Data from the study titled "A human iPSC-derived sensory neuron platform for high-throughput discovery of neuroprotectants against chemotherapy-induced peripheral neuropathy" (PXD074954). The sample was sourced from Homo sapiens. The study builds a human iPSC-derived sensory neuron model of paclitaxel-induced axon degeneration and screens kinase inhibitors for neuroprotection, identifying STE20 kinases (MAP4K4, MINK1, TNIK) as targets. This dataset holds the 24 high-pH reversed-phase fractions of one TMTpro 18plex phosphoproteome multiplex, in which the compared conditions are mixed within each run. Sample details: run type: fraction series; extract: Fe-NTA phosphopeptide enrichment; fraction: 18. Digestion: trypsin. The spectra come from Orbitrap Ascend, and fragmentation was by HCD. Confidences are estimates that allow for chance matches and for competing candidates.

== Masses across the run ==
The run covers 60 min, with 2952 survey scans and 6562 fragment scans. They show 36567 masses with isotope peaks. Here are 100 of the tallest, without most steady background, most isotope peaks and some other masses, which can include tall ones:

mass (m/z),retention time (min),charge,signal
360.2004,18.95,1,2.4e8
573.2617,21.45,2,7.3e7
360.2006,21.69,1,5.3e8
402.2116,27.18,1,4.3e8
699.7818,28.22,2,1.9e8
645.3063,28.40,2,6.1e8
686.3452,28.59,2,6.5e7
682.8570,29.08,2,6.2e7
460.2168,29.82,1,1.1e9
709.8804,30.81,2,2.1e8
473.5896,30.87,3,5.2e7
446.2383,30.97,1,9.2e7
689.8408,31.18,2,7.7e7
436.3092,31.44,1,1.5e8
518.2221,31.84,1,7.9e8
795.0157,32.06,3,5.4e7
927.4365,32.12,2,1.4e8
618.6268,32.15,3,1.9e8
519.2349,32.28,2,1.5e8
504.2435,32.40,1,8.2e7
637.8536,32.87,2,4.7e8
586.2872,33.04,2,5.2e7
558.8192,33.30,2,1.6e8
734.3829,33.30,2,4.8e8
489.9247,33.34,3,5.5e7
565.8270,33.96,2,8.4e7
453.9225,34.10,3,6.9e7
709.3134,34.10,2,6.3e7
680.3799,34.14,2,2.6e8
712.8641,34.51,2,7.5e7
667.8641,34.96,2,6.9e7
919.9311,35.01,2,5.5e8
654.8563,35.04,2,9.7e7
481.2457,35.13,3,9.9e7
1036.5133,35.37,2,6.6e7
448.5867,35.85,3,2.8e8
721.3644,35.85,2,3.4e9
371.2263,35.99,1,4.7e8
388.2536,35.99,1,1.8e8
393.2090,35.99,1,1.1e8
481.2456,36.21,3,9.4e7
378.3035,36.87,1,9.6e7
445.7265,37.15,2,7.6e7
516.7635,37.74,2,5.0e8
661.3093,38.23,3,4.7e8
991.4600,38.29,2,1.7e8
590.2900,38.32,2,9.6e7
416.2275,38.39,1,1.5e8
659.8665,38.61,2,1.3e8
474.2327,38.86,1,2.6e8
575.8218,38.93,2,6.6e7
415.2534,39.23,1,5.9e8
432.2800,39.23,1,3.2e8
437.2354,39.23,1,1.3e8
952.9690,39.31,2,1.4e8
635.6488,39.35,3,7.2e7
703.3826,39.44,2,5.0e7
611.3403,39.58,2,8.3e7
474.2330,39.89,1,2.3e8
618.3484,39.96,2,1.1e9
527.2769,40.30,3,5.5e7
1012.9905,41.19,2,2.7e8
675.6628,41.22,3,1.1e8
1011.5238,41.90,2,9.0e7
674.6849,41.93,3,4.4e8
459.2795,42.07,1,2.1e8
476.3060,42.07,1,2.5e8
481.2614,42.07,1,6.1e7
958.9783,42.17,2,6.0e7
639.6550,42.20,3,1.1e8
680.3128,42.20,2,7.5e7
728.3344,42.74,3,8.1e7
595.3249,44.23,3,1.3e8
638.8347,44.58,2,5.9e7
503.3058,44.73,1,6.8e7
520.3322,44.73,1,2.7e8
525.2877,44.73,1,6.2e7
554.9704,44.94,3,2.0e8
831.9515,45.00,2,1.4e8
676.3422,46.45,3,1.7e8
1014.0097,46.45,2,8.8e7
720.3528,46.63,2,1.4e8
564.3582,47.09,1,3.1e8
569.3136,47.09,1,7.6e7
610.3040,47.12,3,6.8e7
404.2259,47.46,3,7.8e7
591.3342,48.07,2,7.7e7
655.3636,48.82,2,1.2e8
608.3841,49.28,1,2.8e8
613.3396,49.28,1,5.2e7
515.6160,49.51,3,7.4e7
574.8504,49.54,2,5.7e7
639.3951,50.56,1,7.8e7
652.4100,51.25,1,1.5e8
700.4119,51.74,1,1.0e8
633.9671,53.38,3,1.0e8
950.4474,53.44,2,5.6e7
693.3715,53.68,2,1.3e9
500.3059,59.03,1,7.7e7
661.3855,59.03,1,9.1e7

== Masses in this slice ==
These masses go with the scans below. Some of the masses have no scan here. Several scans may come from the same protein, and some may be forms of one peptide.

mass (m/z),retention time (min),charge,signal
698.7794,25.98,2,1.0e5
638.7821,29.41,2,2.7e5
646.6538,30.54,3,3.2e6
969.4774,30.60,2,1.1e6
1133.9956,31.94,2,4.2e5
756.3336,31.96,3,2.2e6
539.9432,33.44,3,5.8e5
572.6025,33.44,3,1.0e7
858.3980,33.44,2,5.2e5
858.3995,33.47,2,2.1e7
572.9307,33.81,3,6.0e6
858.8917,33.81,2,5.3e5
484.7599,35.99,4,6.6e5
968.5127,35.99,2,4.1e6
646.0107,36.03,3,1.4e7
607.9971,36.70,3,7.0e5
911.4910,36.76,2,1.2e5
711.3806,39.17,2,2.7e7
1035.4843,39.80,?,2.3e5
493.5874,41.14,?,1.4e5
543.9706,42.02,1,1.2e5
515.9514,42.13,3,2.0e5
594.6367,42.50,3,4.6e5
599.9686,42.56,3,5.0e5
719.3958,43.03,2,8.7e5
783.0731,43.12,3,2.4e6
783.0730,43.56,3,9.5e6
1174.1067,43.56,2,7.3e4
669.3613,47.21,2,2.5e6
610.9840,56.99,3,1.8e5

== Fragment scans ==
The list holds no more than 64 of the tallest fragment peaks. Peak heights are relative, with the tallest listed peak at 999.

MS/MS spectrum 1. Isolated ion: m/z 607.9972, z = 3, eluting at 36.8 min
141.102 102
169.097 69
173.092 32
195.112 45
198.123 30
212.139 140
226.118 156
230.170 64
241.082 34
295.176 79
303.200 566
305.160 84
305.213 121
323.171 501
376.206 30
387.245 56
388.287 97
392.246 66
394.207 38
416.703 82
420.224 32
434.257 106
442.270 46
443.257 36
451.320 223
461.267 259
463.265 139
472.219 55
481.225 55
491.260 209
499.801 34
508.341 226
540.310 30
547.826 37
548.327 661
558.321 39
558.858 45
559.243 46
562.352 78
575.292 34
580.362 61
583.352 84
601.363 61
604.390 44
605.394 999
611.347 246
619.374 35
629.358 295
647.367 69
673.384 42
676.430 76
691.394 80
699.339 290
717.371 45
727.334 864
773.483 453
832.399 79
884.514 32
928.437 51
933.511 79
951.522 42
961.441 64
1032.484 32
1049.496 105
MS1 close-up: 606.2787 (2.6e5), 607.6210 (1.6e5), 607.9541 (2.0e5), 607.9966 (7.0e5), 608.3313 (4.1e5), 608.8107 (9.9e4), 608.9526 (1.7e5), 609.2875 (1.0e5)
What each peak is: y1 = 451.320, y2 = 508.341, y3 = 605.394, y3(2+) = 303.200, y4 = 676.430, y5 = 773.483, y5(2+) = 387.245, y7(2+) = 499.801, y8(2+) = 548.327, b1 = 392.246, b2 = 559.243, b4 = 727.334, b7 = 1049.496, y6-NH3 = 884.514, b2-H3PO4 = 461.267, b3-H3PO4 = 558.321, b4-H3PO4 = 629.358, b7-H3PO4 = 951.522, a4 = 699.339, PA-CO internal = 141.102, PA internal = 169.097, PP internal = 195.112, PQ-CO internal = 198.123, PQ internal = 226.118, PPQ internal = 323.171, APPQ internal = 394.207, PPQP internal = 420.224, PAPPQ internal = 491.260, intact tag = 305.213
Match: [TMTpro]-SS[Phospho]PAPPQPAPGK[TMTpro], near certain
Protein: Cyclin-dependent kinase 12 (CDK12, Q9NYV4)

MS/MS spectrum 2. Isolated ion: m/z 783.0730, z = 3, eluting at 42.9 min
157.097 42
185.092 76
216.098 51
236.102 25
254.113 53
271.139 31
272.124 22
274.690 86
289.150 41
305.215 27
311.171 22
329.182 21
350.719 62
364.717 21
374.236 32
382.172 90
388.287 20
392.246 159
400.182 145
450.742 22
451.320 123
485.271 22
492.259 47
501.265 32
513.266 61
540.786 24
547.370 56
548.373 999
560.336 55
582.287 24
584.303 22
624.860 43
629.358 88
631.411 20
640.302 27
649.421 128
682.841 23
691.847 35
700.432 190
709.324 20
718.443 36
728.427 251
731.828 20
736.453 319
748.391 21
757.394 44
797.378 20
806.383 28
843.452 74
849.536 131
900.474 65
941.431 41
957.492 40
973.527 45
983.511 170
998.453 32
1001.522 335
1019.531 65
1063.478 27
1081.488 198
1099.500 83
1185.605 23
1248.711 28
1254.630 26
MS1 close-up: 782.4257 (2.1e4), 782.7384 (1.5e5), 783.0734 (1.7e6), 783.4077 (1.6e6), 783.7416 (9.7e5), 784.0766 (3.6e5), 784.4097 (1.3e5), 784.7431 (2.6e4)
What each peak is: y1 = 451.320, y2 = 548.373, y2(2+) = 274.690, y3 = 649.421, y4 = 736.453, y5 = 849.536, y9 = 1248.711, y9(2+) = 624.860, b1 = 392.246, b3 = 560.336, b8 = 1099.500, y3-H2O = 631.411, y4-H2O = 718.443, b4-H2O = 629.358, b5-H2O = 728.427, b6-H2O = 843.452, b7-H2O = 900.474, b8-H3PO4 = 1001.522, b8-H2O = 1081.488, b10-H3PO4 = 1185.605, PS-CO internal = 157.097, PS internal = 185.092, SQ internal = 216.098, VN[Deamidated]G internal = 272.124, SQL-H2O internal = 311.171, SQL internal = 329.182, PSSQ internal = 400.182, PSSQL internal = 513.266, intact tag = 305.215
Match: [TMTpro]-SPASVN[Deamidated]GT[Phospho]PSSQLSTPK[TMTpro], very likely
Protein: Serine/threonine-protein kinase DCLK2 (DCLK2, Q8N568)

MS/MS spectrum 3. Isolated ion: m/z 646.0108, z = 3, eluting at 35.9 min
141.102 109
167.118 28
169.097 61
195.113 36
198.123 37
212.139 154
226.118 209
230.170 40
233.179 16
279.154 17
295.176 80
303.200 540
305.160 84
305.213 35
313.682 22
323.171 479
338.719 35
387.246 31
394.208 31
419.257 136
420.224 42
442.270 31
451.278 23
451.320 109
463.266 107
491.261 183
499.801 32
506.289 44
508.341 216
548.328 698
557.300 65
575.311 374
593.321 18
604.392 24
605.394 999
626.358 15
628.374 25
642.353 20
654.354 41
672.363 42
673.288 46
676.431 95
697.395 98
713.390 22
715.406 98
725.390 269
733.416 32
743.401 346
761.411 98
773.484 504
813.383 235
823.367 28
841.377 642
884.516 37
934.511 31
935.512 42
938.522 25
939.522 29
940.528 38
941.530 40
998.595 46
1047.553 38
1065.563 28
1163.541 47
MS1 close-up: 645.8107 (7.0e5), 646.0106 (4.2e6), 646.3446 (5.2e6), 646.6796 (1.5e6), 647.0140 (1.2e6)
Against scan 1, this peptide measures about 114.04 Da heavier. Shared peaks include that scan's y2, y3, y3(2+), y4, y5, y5(2+), y7(2+) and y8(2+). Shifted by that mass: that scan's b1 to 506.289 (b2 here), b2 to 673.288 (b3 here), b4 to 841.377 (b5 here), b7 to 1163.541 (b8 here).
What each peak is: y1 = 451.320, y2 = 508.341, y3 = 605.394, y3(2+) = 303.200, y4 = 676.431, y4(2+) = 338.719, y5 = 773.484, y5(2+) = 387.246, y6(2+) = 451.278, y7 = 998.595, y7(2+) = 499.801, y8(2+) = 548.328, b1 = 419.257, b2 = 506.289, b3 = 673.288, b5 = 841.377, b8 = 1163.541, y6-NH3 = 884.516, b3-H3PO4 = 575.311, b4-H3PO4 = 672.363, b5-H3PO4 = 743.401, b5-H2O = 823.367, b8-H3PO4 = 1065.563, a5 = 813.383, PA-CO internal = 141.102, PP-CO internal = 167.118, PA internal = 169.097, PP internal = 195.113, PQ-CO internal = 198.123, PQ internal = 226.118, PPQ internal = 323.171, APPQ internal = 394.208, PPQP internal = 420.224, PAPPQ internal = 491.261, intact tag = 305.213
Match: [TMTpro]-NSS[Phospho]PAPPQPAPGK[TMTpro], near certain
Protein: Cyclin-dependent kinase 12 (CDK12, Q9NYV4)

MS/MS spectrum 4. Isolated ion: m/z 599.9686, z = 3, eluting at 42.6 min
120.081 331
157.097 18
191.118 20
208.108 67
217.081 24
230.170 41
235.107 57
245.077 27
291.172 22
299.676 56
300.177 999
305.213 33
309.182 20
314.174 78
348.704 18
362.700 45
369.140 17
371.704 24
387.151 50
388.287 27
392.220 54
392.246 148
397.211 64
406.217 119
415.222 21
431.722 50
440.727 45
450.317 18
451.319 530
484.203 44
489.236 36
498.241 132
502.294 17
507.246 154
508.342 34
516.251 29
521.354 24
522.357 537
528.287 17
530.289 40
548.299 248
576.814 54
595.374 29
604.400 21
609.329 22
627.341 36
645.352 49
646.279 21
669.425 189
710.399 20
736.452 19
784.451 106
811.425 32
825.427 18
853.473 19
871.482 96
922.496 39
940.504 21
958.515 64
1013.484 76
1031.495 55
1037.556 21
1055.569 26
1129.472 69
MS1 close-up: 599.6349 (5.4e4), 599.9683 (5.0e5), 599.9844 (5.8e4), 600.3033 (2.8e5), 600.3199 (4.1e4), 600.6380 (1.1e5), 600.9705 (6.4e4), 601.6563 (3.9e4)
What each peak is: y1 = 451.319, y2 = 522.357, y3 = 669.425, y4 = 784.451, y5 = 871.482, y6 = 958.515, y7 = 1055.569, y7(2+) = 528.287, y8(2+) = 576.814, b1 = 392.246, b3 = 646.279, b8 = 1129.472, y5-H2O = 853.473, y6-H2O = 940.504, y7-H2O = 1037.556, b3-H3PO4 = 548.299, b4-H3PO4 = 645.352, b8-H3PO4 = 1031.495, PSSD internal = 387.151, PPSSD internal = 484.203, immonium F = 120.081, intact tag = 305.213
Match: [TMTpro]-SSS[Phospho]PPSSDFAK[TMTpro], likely; or [TMTpro]-SS[Phospho]SPPSSDFAK[TMTpro], long shot
The doubt is over which residue is modified.
Protein: Nuclear receptor subfamily 1 group D member 2 (NR1D2, Q14995)

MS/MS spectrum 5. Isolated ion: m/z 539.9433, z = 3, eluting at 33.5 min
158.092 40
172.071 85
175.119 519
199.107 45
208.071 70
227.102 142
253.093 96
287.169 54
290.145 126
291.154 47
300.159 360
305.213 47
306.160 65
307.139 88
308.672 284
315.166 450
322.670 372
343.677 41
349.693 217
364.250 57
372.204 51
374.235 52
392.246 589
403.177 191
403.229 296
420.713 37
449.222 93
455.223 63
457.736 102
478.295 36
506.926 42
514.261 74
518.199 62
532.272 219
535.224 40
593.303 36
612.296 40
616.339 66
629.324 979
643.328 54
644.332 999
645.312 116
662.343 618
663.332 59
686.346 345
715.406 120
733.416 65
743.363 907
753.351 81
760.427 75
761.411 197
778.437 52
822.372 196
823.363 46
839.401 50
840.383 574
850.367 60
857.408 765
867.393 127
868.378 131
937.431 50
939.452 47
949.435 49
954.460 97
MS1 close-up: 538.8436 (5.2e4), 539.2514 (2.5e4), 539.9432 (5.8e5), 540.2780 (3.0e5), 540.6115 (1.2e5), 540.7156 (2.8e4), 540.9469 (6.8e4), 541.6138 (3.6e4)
What each peak is: y1 = 175.119, y2 = 290.145, y3 = 403.229, y4 = 532.272, y5 = 629.324, y5(2+) = 315.166, y6 = 686.346, y6(2+) = 343.677, y7 = 743.363, y8 = 857.408, b1 = 392.246, b4 = 662.343, b5 = 761.411, y1-NH3 = 158.092, y4-H2O = 514.261, y5-NH3 = 612.296, y5-H2O(2+) = 306.160, y8-H2O = 839.401, y8-NH3 = 840.383, y9-NH3 = 939.452, b4-H2O = 644.332, b4-NH3 = 645.312, a1 = 364.250, a5 = 733.416, NG internal = 172.071, PE-CO internal = 199.107, PE internal = 227.102, intact tag = 305.213
Match: [TMTpro]-SS[Dehydrated]SNVNGGPELDR, toss-up; or [TMTpro]-SSS[Dehydrated]NVNGGPELDR, toss-up; or [TMTpro]-S[Dehydrated]SSNVNGGPELDR, long shot
The doubt is over which residue is modified.
Protein: Serine/threonine-protein kinase DCLK2 (DCLK2, Q8N568)

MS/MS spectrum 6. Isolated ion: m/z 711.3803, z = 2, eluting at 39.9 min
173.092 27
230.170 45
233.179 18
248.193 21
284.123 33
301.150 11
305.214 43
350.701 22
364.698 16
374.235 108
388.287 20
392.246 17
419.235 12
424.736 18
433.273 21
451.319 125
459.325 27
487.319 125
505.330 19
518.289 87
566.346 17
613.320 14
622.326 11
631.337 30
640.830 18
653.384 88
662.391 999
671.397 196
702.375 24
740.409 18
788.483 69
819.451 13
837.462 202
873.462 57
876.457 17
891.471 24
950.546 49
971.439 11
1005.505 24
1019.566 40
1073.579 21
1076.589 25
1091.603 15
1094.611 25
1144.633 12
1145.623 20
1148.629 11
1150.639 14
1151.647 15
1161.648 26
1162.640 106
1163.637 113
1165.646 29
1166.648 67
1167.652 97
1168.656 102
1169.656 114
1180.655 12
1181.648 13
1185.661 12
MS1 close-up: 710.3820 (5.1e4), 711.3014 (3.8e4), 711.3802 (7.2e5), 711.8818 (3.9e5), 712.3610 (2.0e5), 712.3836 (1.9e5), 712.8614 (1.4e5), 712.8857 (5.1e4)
What each peak is: y1 = 451.319, y2 = 566.346, y3 = 653.384, y4 = 740.409, y5 = 837.462, y5(2+) = 419.235, y6 = 950.546, b6 = 971.439, y5-H2O = 819.451, b2-H3PO4 = 487.319, b4-H3PO4 = 671.397, b6-H3PO4 = 873.462, p-H3PO4(2+) = 662.391, p-H2O(2+) = 702.375, intact tag = 305.214
Match: [TMTpro]-S[Phospho]LPSSDK[TMTpro], near certain
Protein: Electrogenic sodium bicarbonate cotransporter 1 (SLC4A4, Q9Y6R1)

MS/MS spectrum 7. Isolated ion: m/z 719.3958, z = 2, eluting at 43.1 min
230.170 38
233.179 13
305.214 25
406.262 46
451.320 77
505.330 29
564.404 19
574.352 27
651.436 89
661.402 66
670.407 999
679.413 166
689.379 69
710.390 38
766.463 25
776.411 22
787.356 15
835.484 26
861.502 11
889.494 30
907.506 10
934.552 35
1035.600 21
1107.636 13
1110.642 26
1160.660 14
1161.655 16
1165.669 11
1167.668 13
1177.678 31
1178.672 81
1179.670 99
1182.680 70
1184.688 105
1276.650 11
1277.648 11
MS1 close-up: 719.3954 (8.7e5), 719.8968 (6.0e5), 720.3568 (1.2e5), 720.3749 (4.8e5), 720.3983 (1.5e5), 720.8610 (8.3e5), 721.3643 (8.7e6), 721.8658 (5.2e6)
What each peak is: y1 = 451.320, y2 = 564.404, y3 = 651.436, y4 = 766.463, b1 = 406.262, b2 = 505.330, b4 = 787.356, y5-H3PO4 = 835.484, y6-H3PO4 = 934.552, b3-H3PO4 = 574.352, b4-H3PO4 = 689.379, b5-H3PO4 = 776.411, b6-H3PO4 = 889.494, p-H3PO4(2+) = 670.407, p-H2O(2+) = 710.390, intact tag = 305.214
Match: [TMTpro]-TVS[Phospho]DSIK[TMTpro], near certain
Protein: Talin-2 (TLN2, Q9Y4G6) (or a close relative)

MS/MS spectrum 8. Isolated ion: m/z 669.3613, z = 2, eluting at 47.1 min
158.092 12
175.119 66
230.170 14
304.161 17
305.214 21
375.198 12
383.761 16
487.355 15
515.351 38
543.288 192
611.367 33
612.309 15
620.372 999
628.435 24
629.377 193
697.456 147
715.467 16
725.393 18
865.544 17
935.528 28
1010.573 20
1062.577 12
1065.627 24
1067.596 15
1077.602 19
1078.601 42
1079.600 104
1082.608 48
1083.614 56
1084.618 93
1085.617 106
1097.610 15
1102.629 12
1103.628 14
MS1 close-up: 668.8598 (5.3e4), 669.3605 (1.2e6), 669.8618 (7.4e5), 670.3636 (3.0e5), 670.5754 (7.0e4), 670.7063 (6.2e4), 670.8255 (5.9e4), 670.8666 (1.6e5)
What each peak is: y1 = 175.119, y2 = 304.161, y3 = 375.198, y5 = 543.288, b2 = 515.351, b3 = 628.435, y1-NH3 = 158.092, y6-H3PO4 = 612.309, y7-H3PO4 = 725.393, b4-H3PO4 = 697.456, b6-H3PO4 = 865.544, b8-H3PO4 = 1065.627, a2 = 487.355, p-H3PO4(2+) = 620.372, intact tag = 305.214
Match: [TMTpro]-PLIS[Phospho]PAAER, near certain
Protein: Electrogenic sodium bicarbonate cotransporter 1 (SLC4A4, Q9Y6R1)

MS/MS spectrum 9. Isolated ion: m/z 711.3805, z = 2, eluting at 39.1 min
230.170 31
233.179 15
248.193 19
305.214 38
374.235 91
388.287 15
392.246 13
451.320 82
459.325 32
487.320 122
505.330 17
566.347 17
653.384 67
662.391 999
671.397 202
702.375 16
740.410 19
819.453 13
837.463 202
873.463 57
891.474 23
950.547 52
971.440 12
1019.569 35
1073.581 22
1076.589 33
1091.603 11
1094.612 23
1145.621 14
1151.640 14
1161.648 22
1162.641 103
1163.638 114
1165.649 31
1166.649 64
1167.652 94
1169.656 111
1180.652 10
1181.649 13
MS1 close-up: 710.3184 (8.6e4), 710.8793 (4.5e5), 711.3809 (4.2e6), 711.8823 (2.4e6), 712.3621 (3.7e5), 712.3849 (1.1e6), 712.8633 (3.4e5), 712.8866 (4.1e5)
The same precursor as scan 6. Recurring here: that scan's b6, y1, y2, y3, y4, y5 and y6.
What each peak is: y1 = 451.320, y2 = 566.347, y3 = 653.384, y4 = 740.410, y5 = 837.463, y6 = 950.547, b6 = 971.440, y5-H2O = 819.453, b2-H3PO4 = 487.320, b6-H3PO4 = 873.463, p-H3PO4(2+) = 662.391, p-H2O(2+) = 702.375, intact tag = 305.214
Match: [TMTpro]-S[Phospho]LPSSDK[TMTpro], near certain
Protein: Electrogenic sodium bicarbonate cotransporter 1 (SLC4A4, Q9Y6R1)

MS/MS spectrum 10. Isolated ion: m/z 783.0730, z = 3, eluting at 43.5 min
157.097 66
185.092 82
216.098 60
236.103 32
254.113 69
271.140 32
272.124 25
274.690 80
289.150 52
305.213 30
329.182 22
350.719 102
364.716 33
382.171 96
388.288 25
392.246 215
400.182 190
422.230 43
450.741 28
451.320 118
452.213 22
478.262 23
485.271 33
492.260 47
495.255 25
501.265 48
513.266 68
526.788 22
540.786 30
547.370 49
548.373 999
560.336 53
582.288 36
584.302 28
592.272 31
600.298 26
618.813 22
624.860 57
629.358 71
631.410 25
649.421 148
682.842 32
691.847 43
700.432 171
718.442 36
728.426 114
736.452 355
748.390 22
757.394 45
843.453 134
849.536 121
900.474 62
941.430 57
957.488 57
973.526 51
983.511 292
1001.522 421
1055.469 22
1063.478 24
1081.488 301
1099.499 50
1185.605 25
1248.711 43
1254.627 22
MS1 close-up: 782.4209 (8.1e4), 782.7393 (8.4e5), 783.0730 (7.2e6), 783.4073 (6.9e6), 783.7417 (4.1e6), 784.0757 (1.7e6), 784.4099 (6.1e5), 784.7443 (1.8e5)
Same precursor as scan 2. A modification may sit on another residue here, which would move the fragments between the two sites. Recurring here: scan 2's y1, y2, y2(2+), y3, y4, y5, y9 and y9(2+).
What each peak is: y1 = 451.320, y2 = 548.373, y2(2+) = 274.690, y3 = 649.421, y4 = 736.452, y5 = 849.536, y9 = 1248.711, y9(2+) = 624.860, b1 = 392.246, b3 = 560.336, b6 = 941.430, b8 = 1099.499, y3-H2O = 631.410, y4-H2O = 718.442, b4-H3PO4 = 629.358, b5-H3PO4 = 728.426, b6-H3PO4 = 843.453, b7-H3PO4 = 900.474, b8-H3PO4 = 1001.522, b8-H2O = 1081.488, b10-H3PO4 = 1185.605, PS-CO internal = 157.097, PS internal = 185.092, SQ internal = 216.098, VN[Deamidated]G internal = 272.124, SQL internal = 329.182, PSSQ internal = 400.182, PSSQL internal = 513.266, PSSQLS internal = 600.298, intact tag = 305.213
Match: [TMTpro]-SPAS[Phospho]VN[Deamidated]GTPSSQLSTPK[TMTpro], very likely
Protein: Serine/threonine-protein kinase DCLK2 (DCLK2, Q8N568)

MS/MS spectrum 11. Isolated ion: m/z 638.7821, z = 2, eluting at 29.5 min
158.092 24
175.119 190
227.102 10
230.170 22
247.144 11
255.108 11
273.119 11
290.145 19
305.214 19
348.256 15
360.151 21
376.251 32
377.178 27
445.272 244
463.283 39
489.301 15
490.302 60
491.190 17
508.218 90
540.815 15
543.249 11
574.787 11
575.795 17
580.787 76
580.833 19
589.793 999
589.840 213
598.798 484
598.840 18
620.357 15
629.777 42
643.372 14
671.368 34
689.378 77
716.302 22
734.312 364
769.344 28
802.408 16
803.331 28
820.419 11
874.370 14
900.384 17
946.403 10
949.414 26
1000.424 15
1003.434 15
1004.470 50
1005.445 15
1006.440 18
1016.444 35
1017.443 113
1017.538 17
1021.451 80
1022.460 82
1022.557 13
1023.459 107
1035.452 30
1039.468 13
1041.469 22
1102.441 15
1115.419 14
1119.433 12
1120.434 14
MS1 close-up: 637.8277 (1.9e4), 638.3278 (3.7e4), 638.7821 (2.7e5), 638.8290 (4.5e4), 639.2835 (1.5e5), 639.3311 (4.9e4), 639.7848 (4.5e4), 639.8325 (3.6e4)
What each peak is: y1 = 175.119, y2 = 290.145, y3 = 377.178, y4 = 508.218, y6 = 734.312, b1 = 376.251, b2 = 543.249, b4 = 769.344, b5 = 900.384, b7 = 1102.441, y1-NH3 = 158.092, y2-NH3 = 273.119, y3-NH3 = 360.151, y4-NH3 = 491.190, y6-H2O = 716.302, y7-H3PO4 = 803.331, b2-H3PO4 = 445.272, b4-H3PO4 = 671.368, b5-H3PO4 = 802.408, b7-H3PO4 = 1004.470, a1 = 348.256, p-H3PO4(2+) = 589.793, p-H2O(2+) = 629.777, PE internal = 227.102, intact tag = 305.214
Match: [TMTpro]-AS[Phospho]PEMSDR, near certain
Protein: ELKS/Rab6-interacting/CAST family member 1 (ERC1, Q8IUD2)

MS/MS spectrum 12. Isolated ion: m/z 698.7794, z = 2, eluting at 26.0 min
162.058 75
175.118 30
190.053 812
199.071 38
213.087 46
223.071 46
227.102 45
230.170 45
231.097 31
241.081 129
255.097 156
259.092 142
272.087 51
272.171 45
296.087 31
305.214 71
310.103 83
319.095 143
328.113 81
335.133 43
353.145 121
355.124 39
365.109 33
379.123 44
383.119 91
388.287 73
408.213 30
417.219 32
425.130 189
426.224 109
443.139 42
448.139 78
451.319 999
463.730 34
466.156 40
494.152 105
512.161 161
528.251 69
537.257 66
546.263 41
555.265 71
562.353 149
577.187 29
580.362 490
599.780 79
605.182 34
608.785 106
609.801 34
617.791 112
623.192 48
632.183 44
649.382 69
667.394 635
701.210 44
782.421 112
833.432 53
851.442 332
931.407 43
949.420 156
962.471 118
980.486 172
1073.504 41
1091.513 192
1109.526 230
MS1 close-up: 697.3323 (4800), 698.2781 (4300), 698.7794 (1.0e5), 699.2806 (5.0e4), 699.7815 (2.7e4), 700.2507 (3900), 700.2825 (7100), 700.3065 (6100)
What each peak is: y1 = 451.319, y2 = 580.362, y3 = 667.394, y4 = 782.421, y5 = 949.420, b1 = 190.053, b2 = 319.095, b3 = 448.139, y2-H2O = 562.353, y3-H2O = 649.382, y5-H3PO4 = 851.442, y5-H2O = 931.407, y5-H3PO4(2+) = 426.224, y6-H3PO4 = 980.486, y7-H3PO4 = 1109.526, y7-H3PO4(2+) = 555.265, b2-CH4SO = 255.097, b5-H3PO4 = 632.183, a1 = 162.058, EE-CO internal = 231.097, EE-H2O internal = 241.081, EE internal = 259.092, intact tag = 305.214
Match: [Acetyl]-M[Oxidation]EES[Phospho]DSEK[TMTpro], near certain
Protein: Ras-related GTP-binding protein B (RRAGB, Q5VZM2)

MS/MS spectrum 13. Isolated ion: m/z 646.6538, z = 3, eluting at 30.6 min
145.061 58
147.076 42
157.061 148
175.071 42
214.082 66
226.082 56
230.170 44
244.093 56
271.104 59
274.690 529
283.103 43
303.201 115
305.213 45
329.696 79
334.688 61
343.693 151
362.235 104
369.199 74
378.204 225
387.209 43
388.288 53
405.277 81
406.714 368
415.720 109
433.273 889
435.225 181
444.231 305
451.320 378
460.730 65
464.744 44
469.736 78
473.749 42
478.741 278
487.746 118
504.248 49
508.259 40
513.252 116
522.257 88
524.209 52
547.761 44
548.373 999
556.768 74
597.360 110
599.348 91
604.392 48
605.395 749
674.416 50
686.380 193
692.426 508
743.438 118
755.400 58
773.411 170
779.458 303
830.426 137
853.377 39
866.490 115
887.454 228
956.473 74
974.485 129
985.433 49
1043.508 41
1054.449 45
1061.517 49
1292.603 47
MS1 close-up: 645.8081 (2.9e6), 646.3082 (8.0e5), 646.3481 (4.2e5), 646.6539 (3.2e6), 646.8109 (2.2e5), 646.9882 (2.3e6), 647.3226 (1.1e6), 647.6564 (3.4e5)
What each peak is: y1 = 451.320, y2 = 548.373, y2(2+) = 274.690, y3 = 605.395, y3(2+) = 303.201, y4 = 692.426, y5 = 779.458, y6 = 866.490, b1 = 362.235, b2 = 433.273, b8 = 985.433, y4-H2O = 674.416, b4-H3PO4 = 599.348, b5-H3PO4 = 686.380, b6-H3PO4 = 773.411, b6-H2O = 853.377, b7-H3PO4 = 830.426, b8-H3PO4 = 887.454, b9-H3PO4 = 974.485, b9-H2O = 1054.449, b10-H3PO4 = 1061.517, b13-H3PO4 = 1292.603, a2 = 405.277, SG internal = 145.061, SS-CO internal = 147.076, SS-H2O internal = 157.061, SS internal = 175.071, intact tag = 305.213
Match: [TMTpro]-GAPS[Phospho]SSGGSSSSGPK[TMTpro], likely; or [TMTpro]-GAPSS[Phospho]SGGSSSSGPK[TMTpro], long shot
The doubt is over which residue is modified.
Protein: Serine/threonine-protein kinase DCLK2 (DCLK2, Q8N568)

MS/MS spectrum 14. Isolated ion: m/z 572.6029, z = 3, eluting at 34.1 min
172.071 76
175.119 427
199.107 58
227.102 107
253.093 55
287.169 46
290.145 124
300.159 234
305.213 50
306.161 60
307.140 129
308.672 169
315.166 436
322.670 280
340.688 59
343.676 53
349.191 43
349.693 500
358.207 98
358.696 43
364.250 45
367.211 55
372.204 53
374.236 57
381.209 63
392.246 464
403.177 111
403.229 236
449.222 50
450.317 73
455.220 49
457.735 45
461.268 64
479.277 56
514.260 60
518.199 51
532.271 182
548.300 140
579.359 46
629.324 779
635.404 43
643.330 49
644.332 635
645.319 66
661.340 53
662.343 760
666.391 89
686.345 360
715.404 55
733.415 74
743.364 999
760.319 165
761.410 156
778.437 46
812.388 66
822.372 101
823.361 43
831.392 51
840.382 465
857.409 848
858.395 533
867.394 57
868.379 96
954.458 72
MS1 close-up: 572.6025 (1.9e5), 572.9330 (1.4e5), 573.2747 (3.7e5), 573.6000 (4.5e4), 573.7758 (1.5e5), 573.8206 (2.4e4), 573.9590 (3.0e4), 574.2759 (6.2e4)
What each peak is: y1 = 175.119, y2 = 290.145, y3 = 403.229, y4 = 532.271, y5 = 629.324, y5(2+) = 315.166, y6 = 686.345, y6(2+) = 343.676, y7 = 743.364, y8 = 857.409, b1 = 392.246, b2 = 479.277, b4 = 760.319, y4-H2O = 514.260, y5-H2O(2+) = 306.161, y8-NH3 = 840.382, b2-H2O = 461.268, b3-H3PO4 = 548.300, b4-H3PO4 = 662.343, b5-H3PO4 = 761.410, a1 = 364.250, p(2+) = 858.395, NG internal = 172.071, PE-CO internal = 199.107, PE internal = 227.102, intact tag = 305.213
Match: [TMTpro]-SSS[Phospho]NVNGGPELDR, very likely
Protein: Serine/threonine-protein kinase DCLK2 (DCLK2, Q8N568)

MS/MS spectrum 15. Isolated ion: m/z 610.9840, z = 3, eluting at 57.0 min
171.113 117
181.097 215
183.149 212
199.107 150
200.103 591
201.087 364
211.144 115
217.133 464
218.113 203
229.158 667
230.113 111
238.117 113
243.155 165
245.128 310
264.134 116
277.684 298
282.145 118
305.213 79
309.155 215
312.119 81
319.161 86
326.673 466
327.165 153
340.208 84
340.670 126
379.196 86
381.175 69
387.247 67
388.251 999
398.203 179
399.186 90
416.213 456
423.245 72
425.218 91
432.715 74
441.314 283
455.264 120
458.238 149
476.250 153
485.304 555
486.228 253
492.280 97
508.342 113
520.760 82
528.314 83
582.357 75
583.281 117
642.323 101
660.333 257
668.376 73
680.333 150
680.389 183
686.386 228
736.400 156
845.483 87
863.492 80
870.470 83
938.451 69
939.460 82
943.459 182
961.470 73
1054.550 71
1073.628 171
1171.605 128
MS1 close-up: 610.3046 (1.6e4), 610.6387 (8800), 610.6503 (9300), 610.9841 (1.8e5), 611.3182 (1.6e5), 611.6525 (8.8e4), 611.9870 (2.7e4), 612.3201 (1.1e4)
What each peak is: y2 = 218.113, y3 = 319.161, y4 = 416.213, y6 = 660.333, y8 = 870.470, y10 = 1054.550, b1 = 486.228, b2 = 583.281, b3 = 680.333, b6 = 961.470, b8 = 1171.605, y2-H2O = 200.103, y2-NH3 = 201.087, y4-H2O = 398.203, y4-NH3 = 399.186, y6-H2O = 642.323, b2-H3PO4 = 485.304, b3-H3PO4 = 582.357, b6-H3PO4 = 863.492, b6-H2O = 943.459, b8-H3PO4 = 1073.628, PPS-H2O internal = 264.134, PPS internal = 282.145, PTQ-H2O internal = 309.155, PTQ internal = 327.165, PPPS internal = 379.196, PLPF internal = 455.264, PPPPS internal = 476.250, PPSPL internal = 492.280, intact tag = 305.213
Match: [TMTpro]-T[Phospho]PPPPSPLPFPTQA, near certain
Protein: Nuclear factor 1 B-type (NFIB, O00712)

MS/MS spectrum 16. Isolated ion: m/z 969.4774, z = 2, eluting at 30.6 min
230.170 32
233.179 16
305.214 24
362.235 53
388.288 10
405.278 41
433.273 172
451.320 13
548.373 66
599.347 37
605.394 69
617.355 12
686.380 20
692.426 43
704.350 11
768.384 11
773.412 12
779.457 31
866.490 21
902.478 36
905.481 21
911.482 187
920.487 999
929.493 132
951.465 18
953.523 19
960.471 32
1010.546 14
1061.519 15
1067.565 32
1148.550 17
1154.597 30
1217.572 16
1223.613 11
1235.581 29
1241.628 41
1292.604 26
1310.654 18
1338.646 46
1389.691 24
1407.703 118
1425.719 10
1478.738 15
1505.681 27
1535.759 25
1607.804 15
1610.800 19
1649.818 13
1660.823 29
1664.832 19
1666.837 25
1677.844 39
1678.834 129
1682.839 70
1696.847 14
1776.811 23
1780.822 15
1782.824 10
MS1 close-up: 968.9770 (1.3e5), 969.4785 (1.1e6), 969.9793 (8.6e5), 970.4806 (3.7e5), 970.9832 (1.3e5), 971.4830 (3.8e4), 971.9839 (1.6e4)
What each peak is: y1 = 451.320, y2 = 548.373, y3 = 605.394, y4 = 692.426, y5 = 779.457, y6 = 866.490, y7 = 953.523, y8 = 1010.546, y9 = 1067.565, y10 = 1154.597, y11 = 1241.628, y13 = 1505.681, b1 = 362.235, b2 = 433.273, y11-H2O = 1223.613, y12-H3PO4 = 1310.654, y13-H3PO4 = 1407.703, y13-H3PO4(2+) = 704.350, y14-H3PO4 = 1478.738, b4-H3PO4 = 599.347, b5-H3PO4 = 686.380, b6-H3PO4 = 773.412, b10-H3PO4 = 1061.519, b11-H3PO4 = 1148.550, b12-H3PO4 = 1235.581, b13-H3PO4 = 1292.604, a2 = 405.278, p-H3PO4(2+) = 920.487, p-H2O(2+) = 960.471, intact tag = 305.214
Match: [TMTpro]-GAPS[Phospho]SSGGSSSSGPK[TMTpro], toss-up; or [TMTpro]-GAPSS[Phospho]SGGSSSSGPK[TMTpro], toss-up
The doubt is over which residue is modified.
Protein: Serine/threonine-protein kinase DCLK2 (DCLK2, Q8N568)

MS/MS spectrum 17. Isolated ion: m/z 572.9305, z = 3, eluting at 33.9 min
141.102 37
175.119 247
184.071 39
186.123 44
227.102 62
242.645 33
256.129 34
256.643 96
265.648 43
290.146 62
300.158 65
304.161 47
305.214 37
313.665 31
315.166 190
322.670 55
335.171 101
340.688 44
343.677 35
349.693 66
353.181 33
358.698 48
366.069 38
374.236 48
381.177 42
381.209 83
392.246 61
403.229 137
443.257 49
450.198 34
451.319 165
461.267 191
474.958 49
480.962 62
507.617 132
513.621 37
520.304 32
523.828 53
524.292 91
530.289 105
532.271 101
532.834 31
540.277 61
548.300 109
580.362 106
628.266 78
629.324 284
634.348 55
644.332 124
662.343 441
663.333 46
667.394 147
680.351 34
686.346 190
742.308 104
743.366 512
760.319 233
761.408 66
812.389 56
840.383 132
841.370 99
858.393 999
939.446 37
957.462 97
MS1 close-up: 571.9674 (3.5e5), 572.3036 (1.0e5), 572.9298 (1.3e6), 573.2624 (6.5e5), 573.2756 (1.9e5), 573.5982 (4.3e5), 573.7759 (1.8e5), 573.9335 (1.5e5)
Relative to scan 14, this peptide measures about 0.98 Da heavier. The peaks in common include scan 14's y2, y3, y4, y5, y5(2+), y6, y6(2+) and y7. Moved by the same mass: scan 14's y8 to 858.393.
What each peak is: y1 = 175.119, y2 = 290.146, y3 = 403.229, y4 = 532.271, y5 = 629.324, y5(2+) = 315.166, y6 = 686.346, y6(2+) = 343.677, y7 = 743.366, y8 = 858.393, y9 = 957.462, b1 = 392.246, b4 = 760.319, y8-H2O = 840.383, y9-H2O = 939.446, b2-H3PO4 = 461.267, b3-H3PO4 = 548.300, b3-H2O = 628.266, b4-H3PO4 = 662.343, b4-H2O = 742.308, b5-H3PO4 = 761.408, b5-H2O = 841.370, PE internal = 227.102, intact tag = 305.214
Match: [TMTpro]-SS[Phospho]SNVN[Deamidated]GGPELDR, very likely
Protein: Serine/threonine-protein kinase DCLK2 (DCLK2, Q8N568)

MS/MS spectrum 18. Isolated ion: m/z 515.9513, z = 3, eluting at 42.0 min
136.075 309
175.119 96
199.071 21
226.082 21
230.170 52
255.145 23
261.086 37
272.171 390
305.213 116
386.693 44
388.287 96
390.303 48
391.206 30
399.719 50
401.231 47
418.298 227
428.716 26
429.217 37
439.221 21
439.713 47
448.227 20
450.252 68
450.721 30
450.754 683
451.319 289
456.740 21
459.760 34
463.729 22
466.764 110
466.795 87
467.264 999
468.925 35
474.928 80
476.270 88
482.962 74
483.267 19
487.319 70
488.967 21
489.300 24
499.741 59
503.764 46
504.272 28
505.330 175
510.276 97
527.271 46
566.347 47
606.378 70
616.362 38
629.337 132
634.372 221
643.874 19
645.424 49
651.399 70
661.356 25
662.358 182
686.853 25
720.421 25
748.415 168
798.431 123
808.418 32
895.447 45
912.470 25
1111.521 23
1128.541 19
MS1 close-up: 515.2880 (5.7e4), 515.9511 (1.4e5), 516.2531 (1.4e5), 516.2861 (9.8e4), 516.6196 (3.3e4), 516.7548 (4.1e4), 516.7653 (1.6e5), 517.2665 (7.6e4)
What each peak is: y1 = 451.319, y2 = 566.347, y4 = 798.431, y4(2+) = 399.719, y5 = 912.470, y5(2+) = 456.740, y7 = 1128.541, b1 = 418.298, b2 = 505.330, b3 = 634.372, b4 = 748.415, y4-NH3(2+) = 391.206, y5-NH3 = 895.447, y5-NH3(2+) = 448.227, y7-NH3 = 1111.521, b2-H2O = 487.319, b3-H2O = 616.362, a1 = 390.303, a3 = 606.378, a4 = 720.421, p-NH3(3+) = 510.276, immonium Y = 136.075, intact tag = 305.213
Match: [TMTpro]-ISENYS[Dehydrated]DK[TMTpro], very likely
Protein: Electrogenic sodium bicarbonate cotransporter 1 (SLC4A4, Q9Y6R1)

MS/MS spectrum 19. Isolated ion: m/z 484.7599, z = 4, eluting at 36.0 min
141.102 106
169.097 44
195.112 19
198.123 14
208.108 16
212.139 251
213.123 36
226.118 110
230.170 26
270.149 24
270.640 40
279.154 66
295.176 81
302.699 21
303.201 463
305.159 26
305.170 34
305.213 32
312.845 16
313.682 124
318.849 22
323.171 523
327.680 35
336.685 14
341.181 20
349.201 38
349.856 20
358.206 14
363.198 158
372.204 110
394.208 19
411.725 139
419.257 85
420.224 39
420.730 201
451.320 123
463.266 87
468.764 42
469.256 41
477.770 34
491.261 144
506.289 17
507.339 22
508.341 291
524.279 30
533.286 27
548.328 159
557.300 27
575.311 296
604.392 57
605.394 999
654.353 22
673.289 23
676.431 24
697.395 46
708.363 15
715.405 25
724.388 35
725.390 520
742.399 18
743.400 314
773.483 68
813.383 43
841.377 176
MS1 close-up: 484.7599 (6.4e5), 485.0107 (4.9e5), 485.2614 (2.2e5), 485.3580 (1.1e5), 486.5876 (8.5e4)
The same neutral mass as scan 3, in a different charge state and at about the same time. Recurring here: that scan's b5, y1, y2, y3, y3(2+), y4, y5 and y8(2+).
What each peak is: y1 = 451.320, y2 = 508.341, y3 = 605.394, y3(2+) = 303.201, y4 = 676.431, y5 = 773.483, y8(2+) = 548.328, b1 = 419.257, b2 = 506.289, b3 = 673.289, b5 = 841.377, b3-H3PO4 = 575.311, b5-H3PO4 = 743.400, a5 = 813.383, PA-CO internal = 141.102, PA internal = 169.097, PP internal = 195.112, PQ-CO internal = 198.123, PQ internal = 226.118, PPQ internal = 323.171, APPQ internal = 394.208, PPQP internal = 420.224, PAPPQ internal = 491.261, intact tag = 305.213
Match: [TMTpro]-NSS[Phospho]PAPPQPAPGK[TMTpro], very likely
Protein: Cyclin-dependent kinase 12 (CDK12, Q9NYV4)

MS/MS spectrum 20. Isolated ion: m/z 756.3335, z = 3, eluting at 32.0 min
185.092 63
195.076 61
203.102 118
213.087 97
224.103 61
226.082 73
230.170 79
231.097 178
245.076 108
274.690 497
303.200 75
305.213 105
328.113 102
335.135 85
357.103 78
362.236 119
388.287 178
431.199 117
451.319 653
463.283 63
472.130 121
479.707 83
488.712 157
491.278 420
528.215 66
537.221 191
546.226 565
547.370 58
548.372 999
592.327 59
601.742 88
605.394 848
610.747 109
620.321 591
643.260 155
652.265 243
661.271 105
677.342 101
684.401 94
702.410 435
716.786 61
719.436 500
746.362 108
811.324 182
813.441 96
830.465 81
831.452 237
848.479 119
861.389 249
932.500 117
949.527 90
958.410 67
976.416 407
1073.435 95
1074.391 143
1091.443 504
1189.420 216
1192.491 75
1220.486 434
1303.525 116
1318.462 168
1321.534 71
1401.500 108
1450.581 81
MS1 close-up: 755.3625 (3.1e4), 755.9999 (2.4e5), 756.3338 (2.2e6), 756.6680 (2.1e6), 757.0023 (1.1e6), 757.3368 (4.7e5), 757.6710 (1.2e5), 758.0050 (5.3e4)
What each peak is: y1 = 451.319, y2 = 548.372, y2(2+) = 274.690, y3 = 605.394, y3(2+) = 303.200, y4 = 719.436, y5 = 848.479, y6 = 949.527, b1 = 362.236, b2 = 491.278, b3 = 620.321, b4 = 677.342, b7 = 1074.391, b8 = 1189.420, b9 = 1318.462, y4-NH3 = 702.410, y5-H2O = 830.465, y5-NH3 = 831.452, y6-NH3 = 932.500, b5-H3PO4 = 746.362, b6-H3PO4 = 861.389, b7-H3PO4 = 976.416, b8-H3PO4 = 1091.443, b9-H3PO4 = 1220.486, b10-H3PO4 = 1321.534, b10-H2O = 1401.500, b11-H3PO4 = 1450.581, a2 = 463.283, a3 = 592.327, ET-CO internal = 203.102, ET-H2O internal = 213.087, ET internal = 231.097, DE internal = 245.076, intact tag = 305.213
Match: [TMTpro]-GEEGS[Phospho]DDDETENGPK[TMTpro], near certain
Protein: RNA polymerase-associated protein CTR9 homolog (CTR9, Q6PD62)

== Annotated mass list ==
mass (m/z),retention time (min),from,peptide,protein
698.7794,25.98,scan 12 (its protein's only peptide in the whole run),[Acetyl]-M[Oxidation]EES[Phospho]DSEK[TMTpro],RRAGB (rests on one peptide)
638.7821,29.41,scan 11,[TMTpro]-AS[Phospho]PEMSDR,ERC1
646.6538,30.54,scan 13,[TMTpro]-GAPS[Phospho]SSGGSSSSGPK[TMTpro] (site uncertain),DCLK2
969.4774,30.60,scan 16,[TMTpro]-GAPS[Phospho]SSGGSSSSGPK[TMTpro] (site uncertain),DCLK2
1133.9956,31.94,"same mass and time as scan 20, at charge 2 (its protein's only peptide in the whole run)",[TMTpro]-GEEGS[Phospho]DDDETENGPK[TMTpro],CTR9 (rests on one peptide)
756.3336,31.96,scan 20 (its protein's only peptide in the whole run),[TMTpro]-GEEGS[Phospho]DDDETENGPK[TMTpro],CTR9 (rests on one peptide)
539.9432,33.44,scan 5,[TMTpro]-SS[Dehydrated]SNVNGGPELDR (site uncertain),DCLK2
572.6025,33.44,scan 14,[TMTpro]-SSS[Phospho]NVNGGPELDR,DCLK2
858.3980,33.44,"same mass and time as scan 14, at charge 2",[TMTpro]-SSS[Phospho]NVNGGPELDR,DCLK2
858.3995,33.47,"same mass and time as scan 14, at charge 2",[TMTpro]-SSS[Phospho]NVNGGPELDR,DCLK2
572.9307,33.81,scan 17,[TMTpro]-SS[Phospho]SNVN[Deamidated]GGPELDR,DCLK2
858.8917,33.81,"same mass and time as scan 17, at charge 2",[TMTpro]-SS[Phospho]SNVN[Deamidated]GGPELDR,DCLK2
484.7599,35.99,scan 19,[TMTpro]-NSS[Phospho]PAPPQPAPGK[TMTpro],CDK12
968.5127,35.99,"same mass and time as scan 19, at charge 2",[TMTpro]-NSS[Phospho]PAPPQPAPGK[TMTpro],CDK12
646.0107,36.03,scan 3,[TMTpro]-NSS[Phospho]PAPPQPAPGK[TMTpro],CDK12
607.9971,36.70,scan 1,[TMTpro]-SS[Phospho]PAPPQPAPGK[TMTpro],CDK12
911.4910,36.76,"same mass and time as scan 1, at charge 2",[TMTpro]-SS[Phospho]PAPPQPAPGK[TMTpro],CDK12
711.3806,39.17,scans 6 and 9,[TMTpro]-S[Phospho]LPSSDK[TMTpro],SLC4A4
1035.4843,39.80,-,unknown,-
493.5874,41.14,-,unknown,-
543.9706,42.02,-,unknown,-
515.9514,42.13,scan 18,[TMTpro]-ISENYS[Dehydrated]DK[TMTpro],SLC4A4
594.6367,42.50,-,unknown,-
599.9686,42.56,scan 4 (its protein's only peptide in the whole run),[TMTpro]-SSS[Phospho]PPSSDFAK[TMTpro] (site uncertain),NR1D2 (rests on one peptide)
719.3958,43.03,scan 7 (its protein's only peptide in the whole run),[TMTpro]-TVS[Phospho]DSIK[TMTpro],TLN2 (or a close relative) (rests on one peptide)
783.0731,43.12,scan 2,[TMTpro]-SPASVN[Deamidated]GT[Phospho]PSSQLSTPK[TMTpro],DCLK2
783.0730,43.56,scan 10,[TMTpro]-SPAS[Phospho]VN[Deamidated]GTPSSQLSTPK[TMTpro],DCLK2
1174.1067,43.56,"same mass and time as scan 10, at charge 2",[TMTpro]-SPAS[Phospho]VN[Deamidated]GTPSSQLSTPK[TMTpro],DCLK2
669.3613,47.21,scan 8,[TMTpro]-PLIS[Phospho]PAAER,SLC4A4
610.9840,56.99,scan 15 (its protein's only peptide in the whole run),[TMTpro]-T[Phospho]PPPPSPLPFPTQA,NFIB (rests on one peptide)

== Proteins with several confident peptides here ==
- Scans 1, 3 and 19: 2 peptides of Cyclin-dependent kinase 12 (CDK12, Q9NYV4). These scans cover residues 1081-1093 of its 1490 residues.
- Scans 2, 5, 10, 13, 14, 16 and 17: 3 peptides of Serine/threonine-protein kinase DCLK2 (DCLK2, Q8N568). These scans cover residues 26-40, 317-333 and 360-372 of its 766 residues.
- Scans 6, 8, 9 and 18: 3 peptides of Electrogenic sodium bicarbonate cotransporter 1 (SLC4A4, Q9Y6R1). These scans cover residues 60-67, 83-91 and 396-402 of its 1079 residues.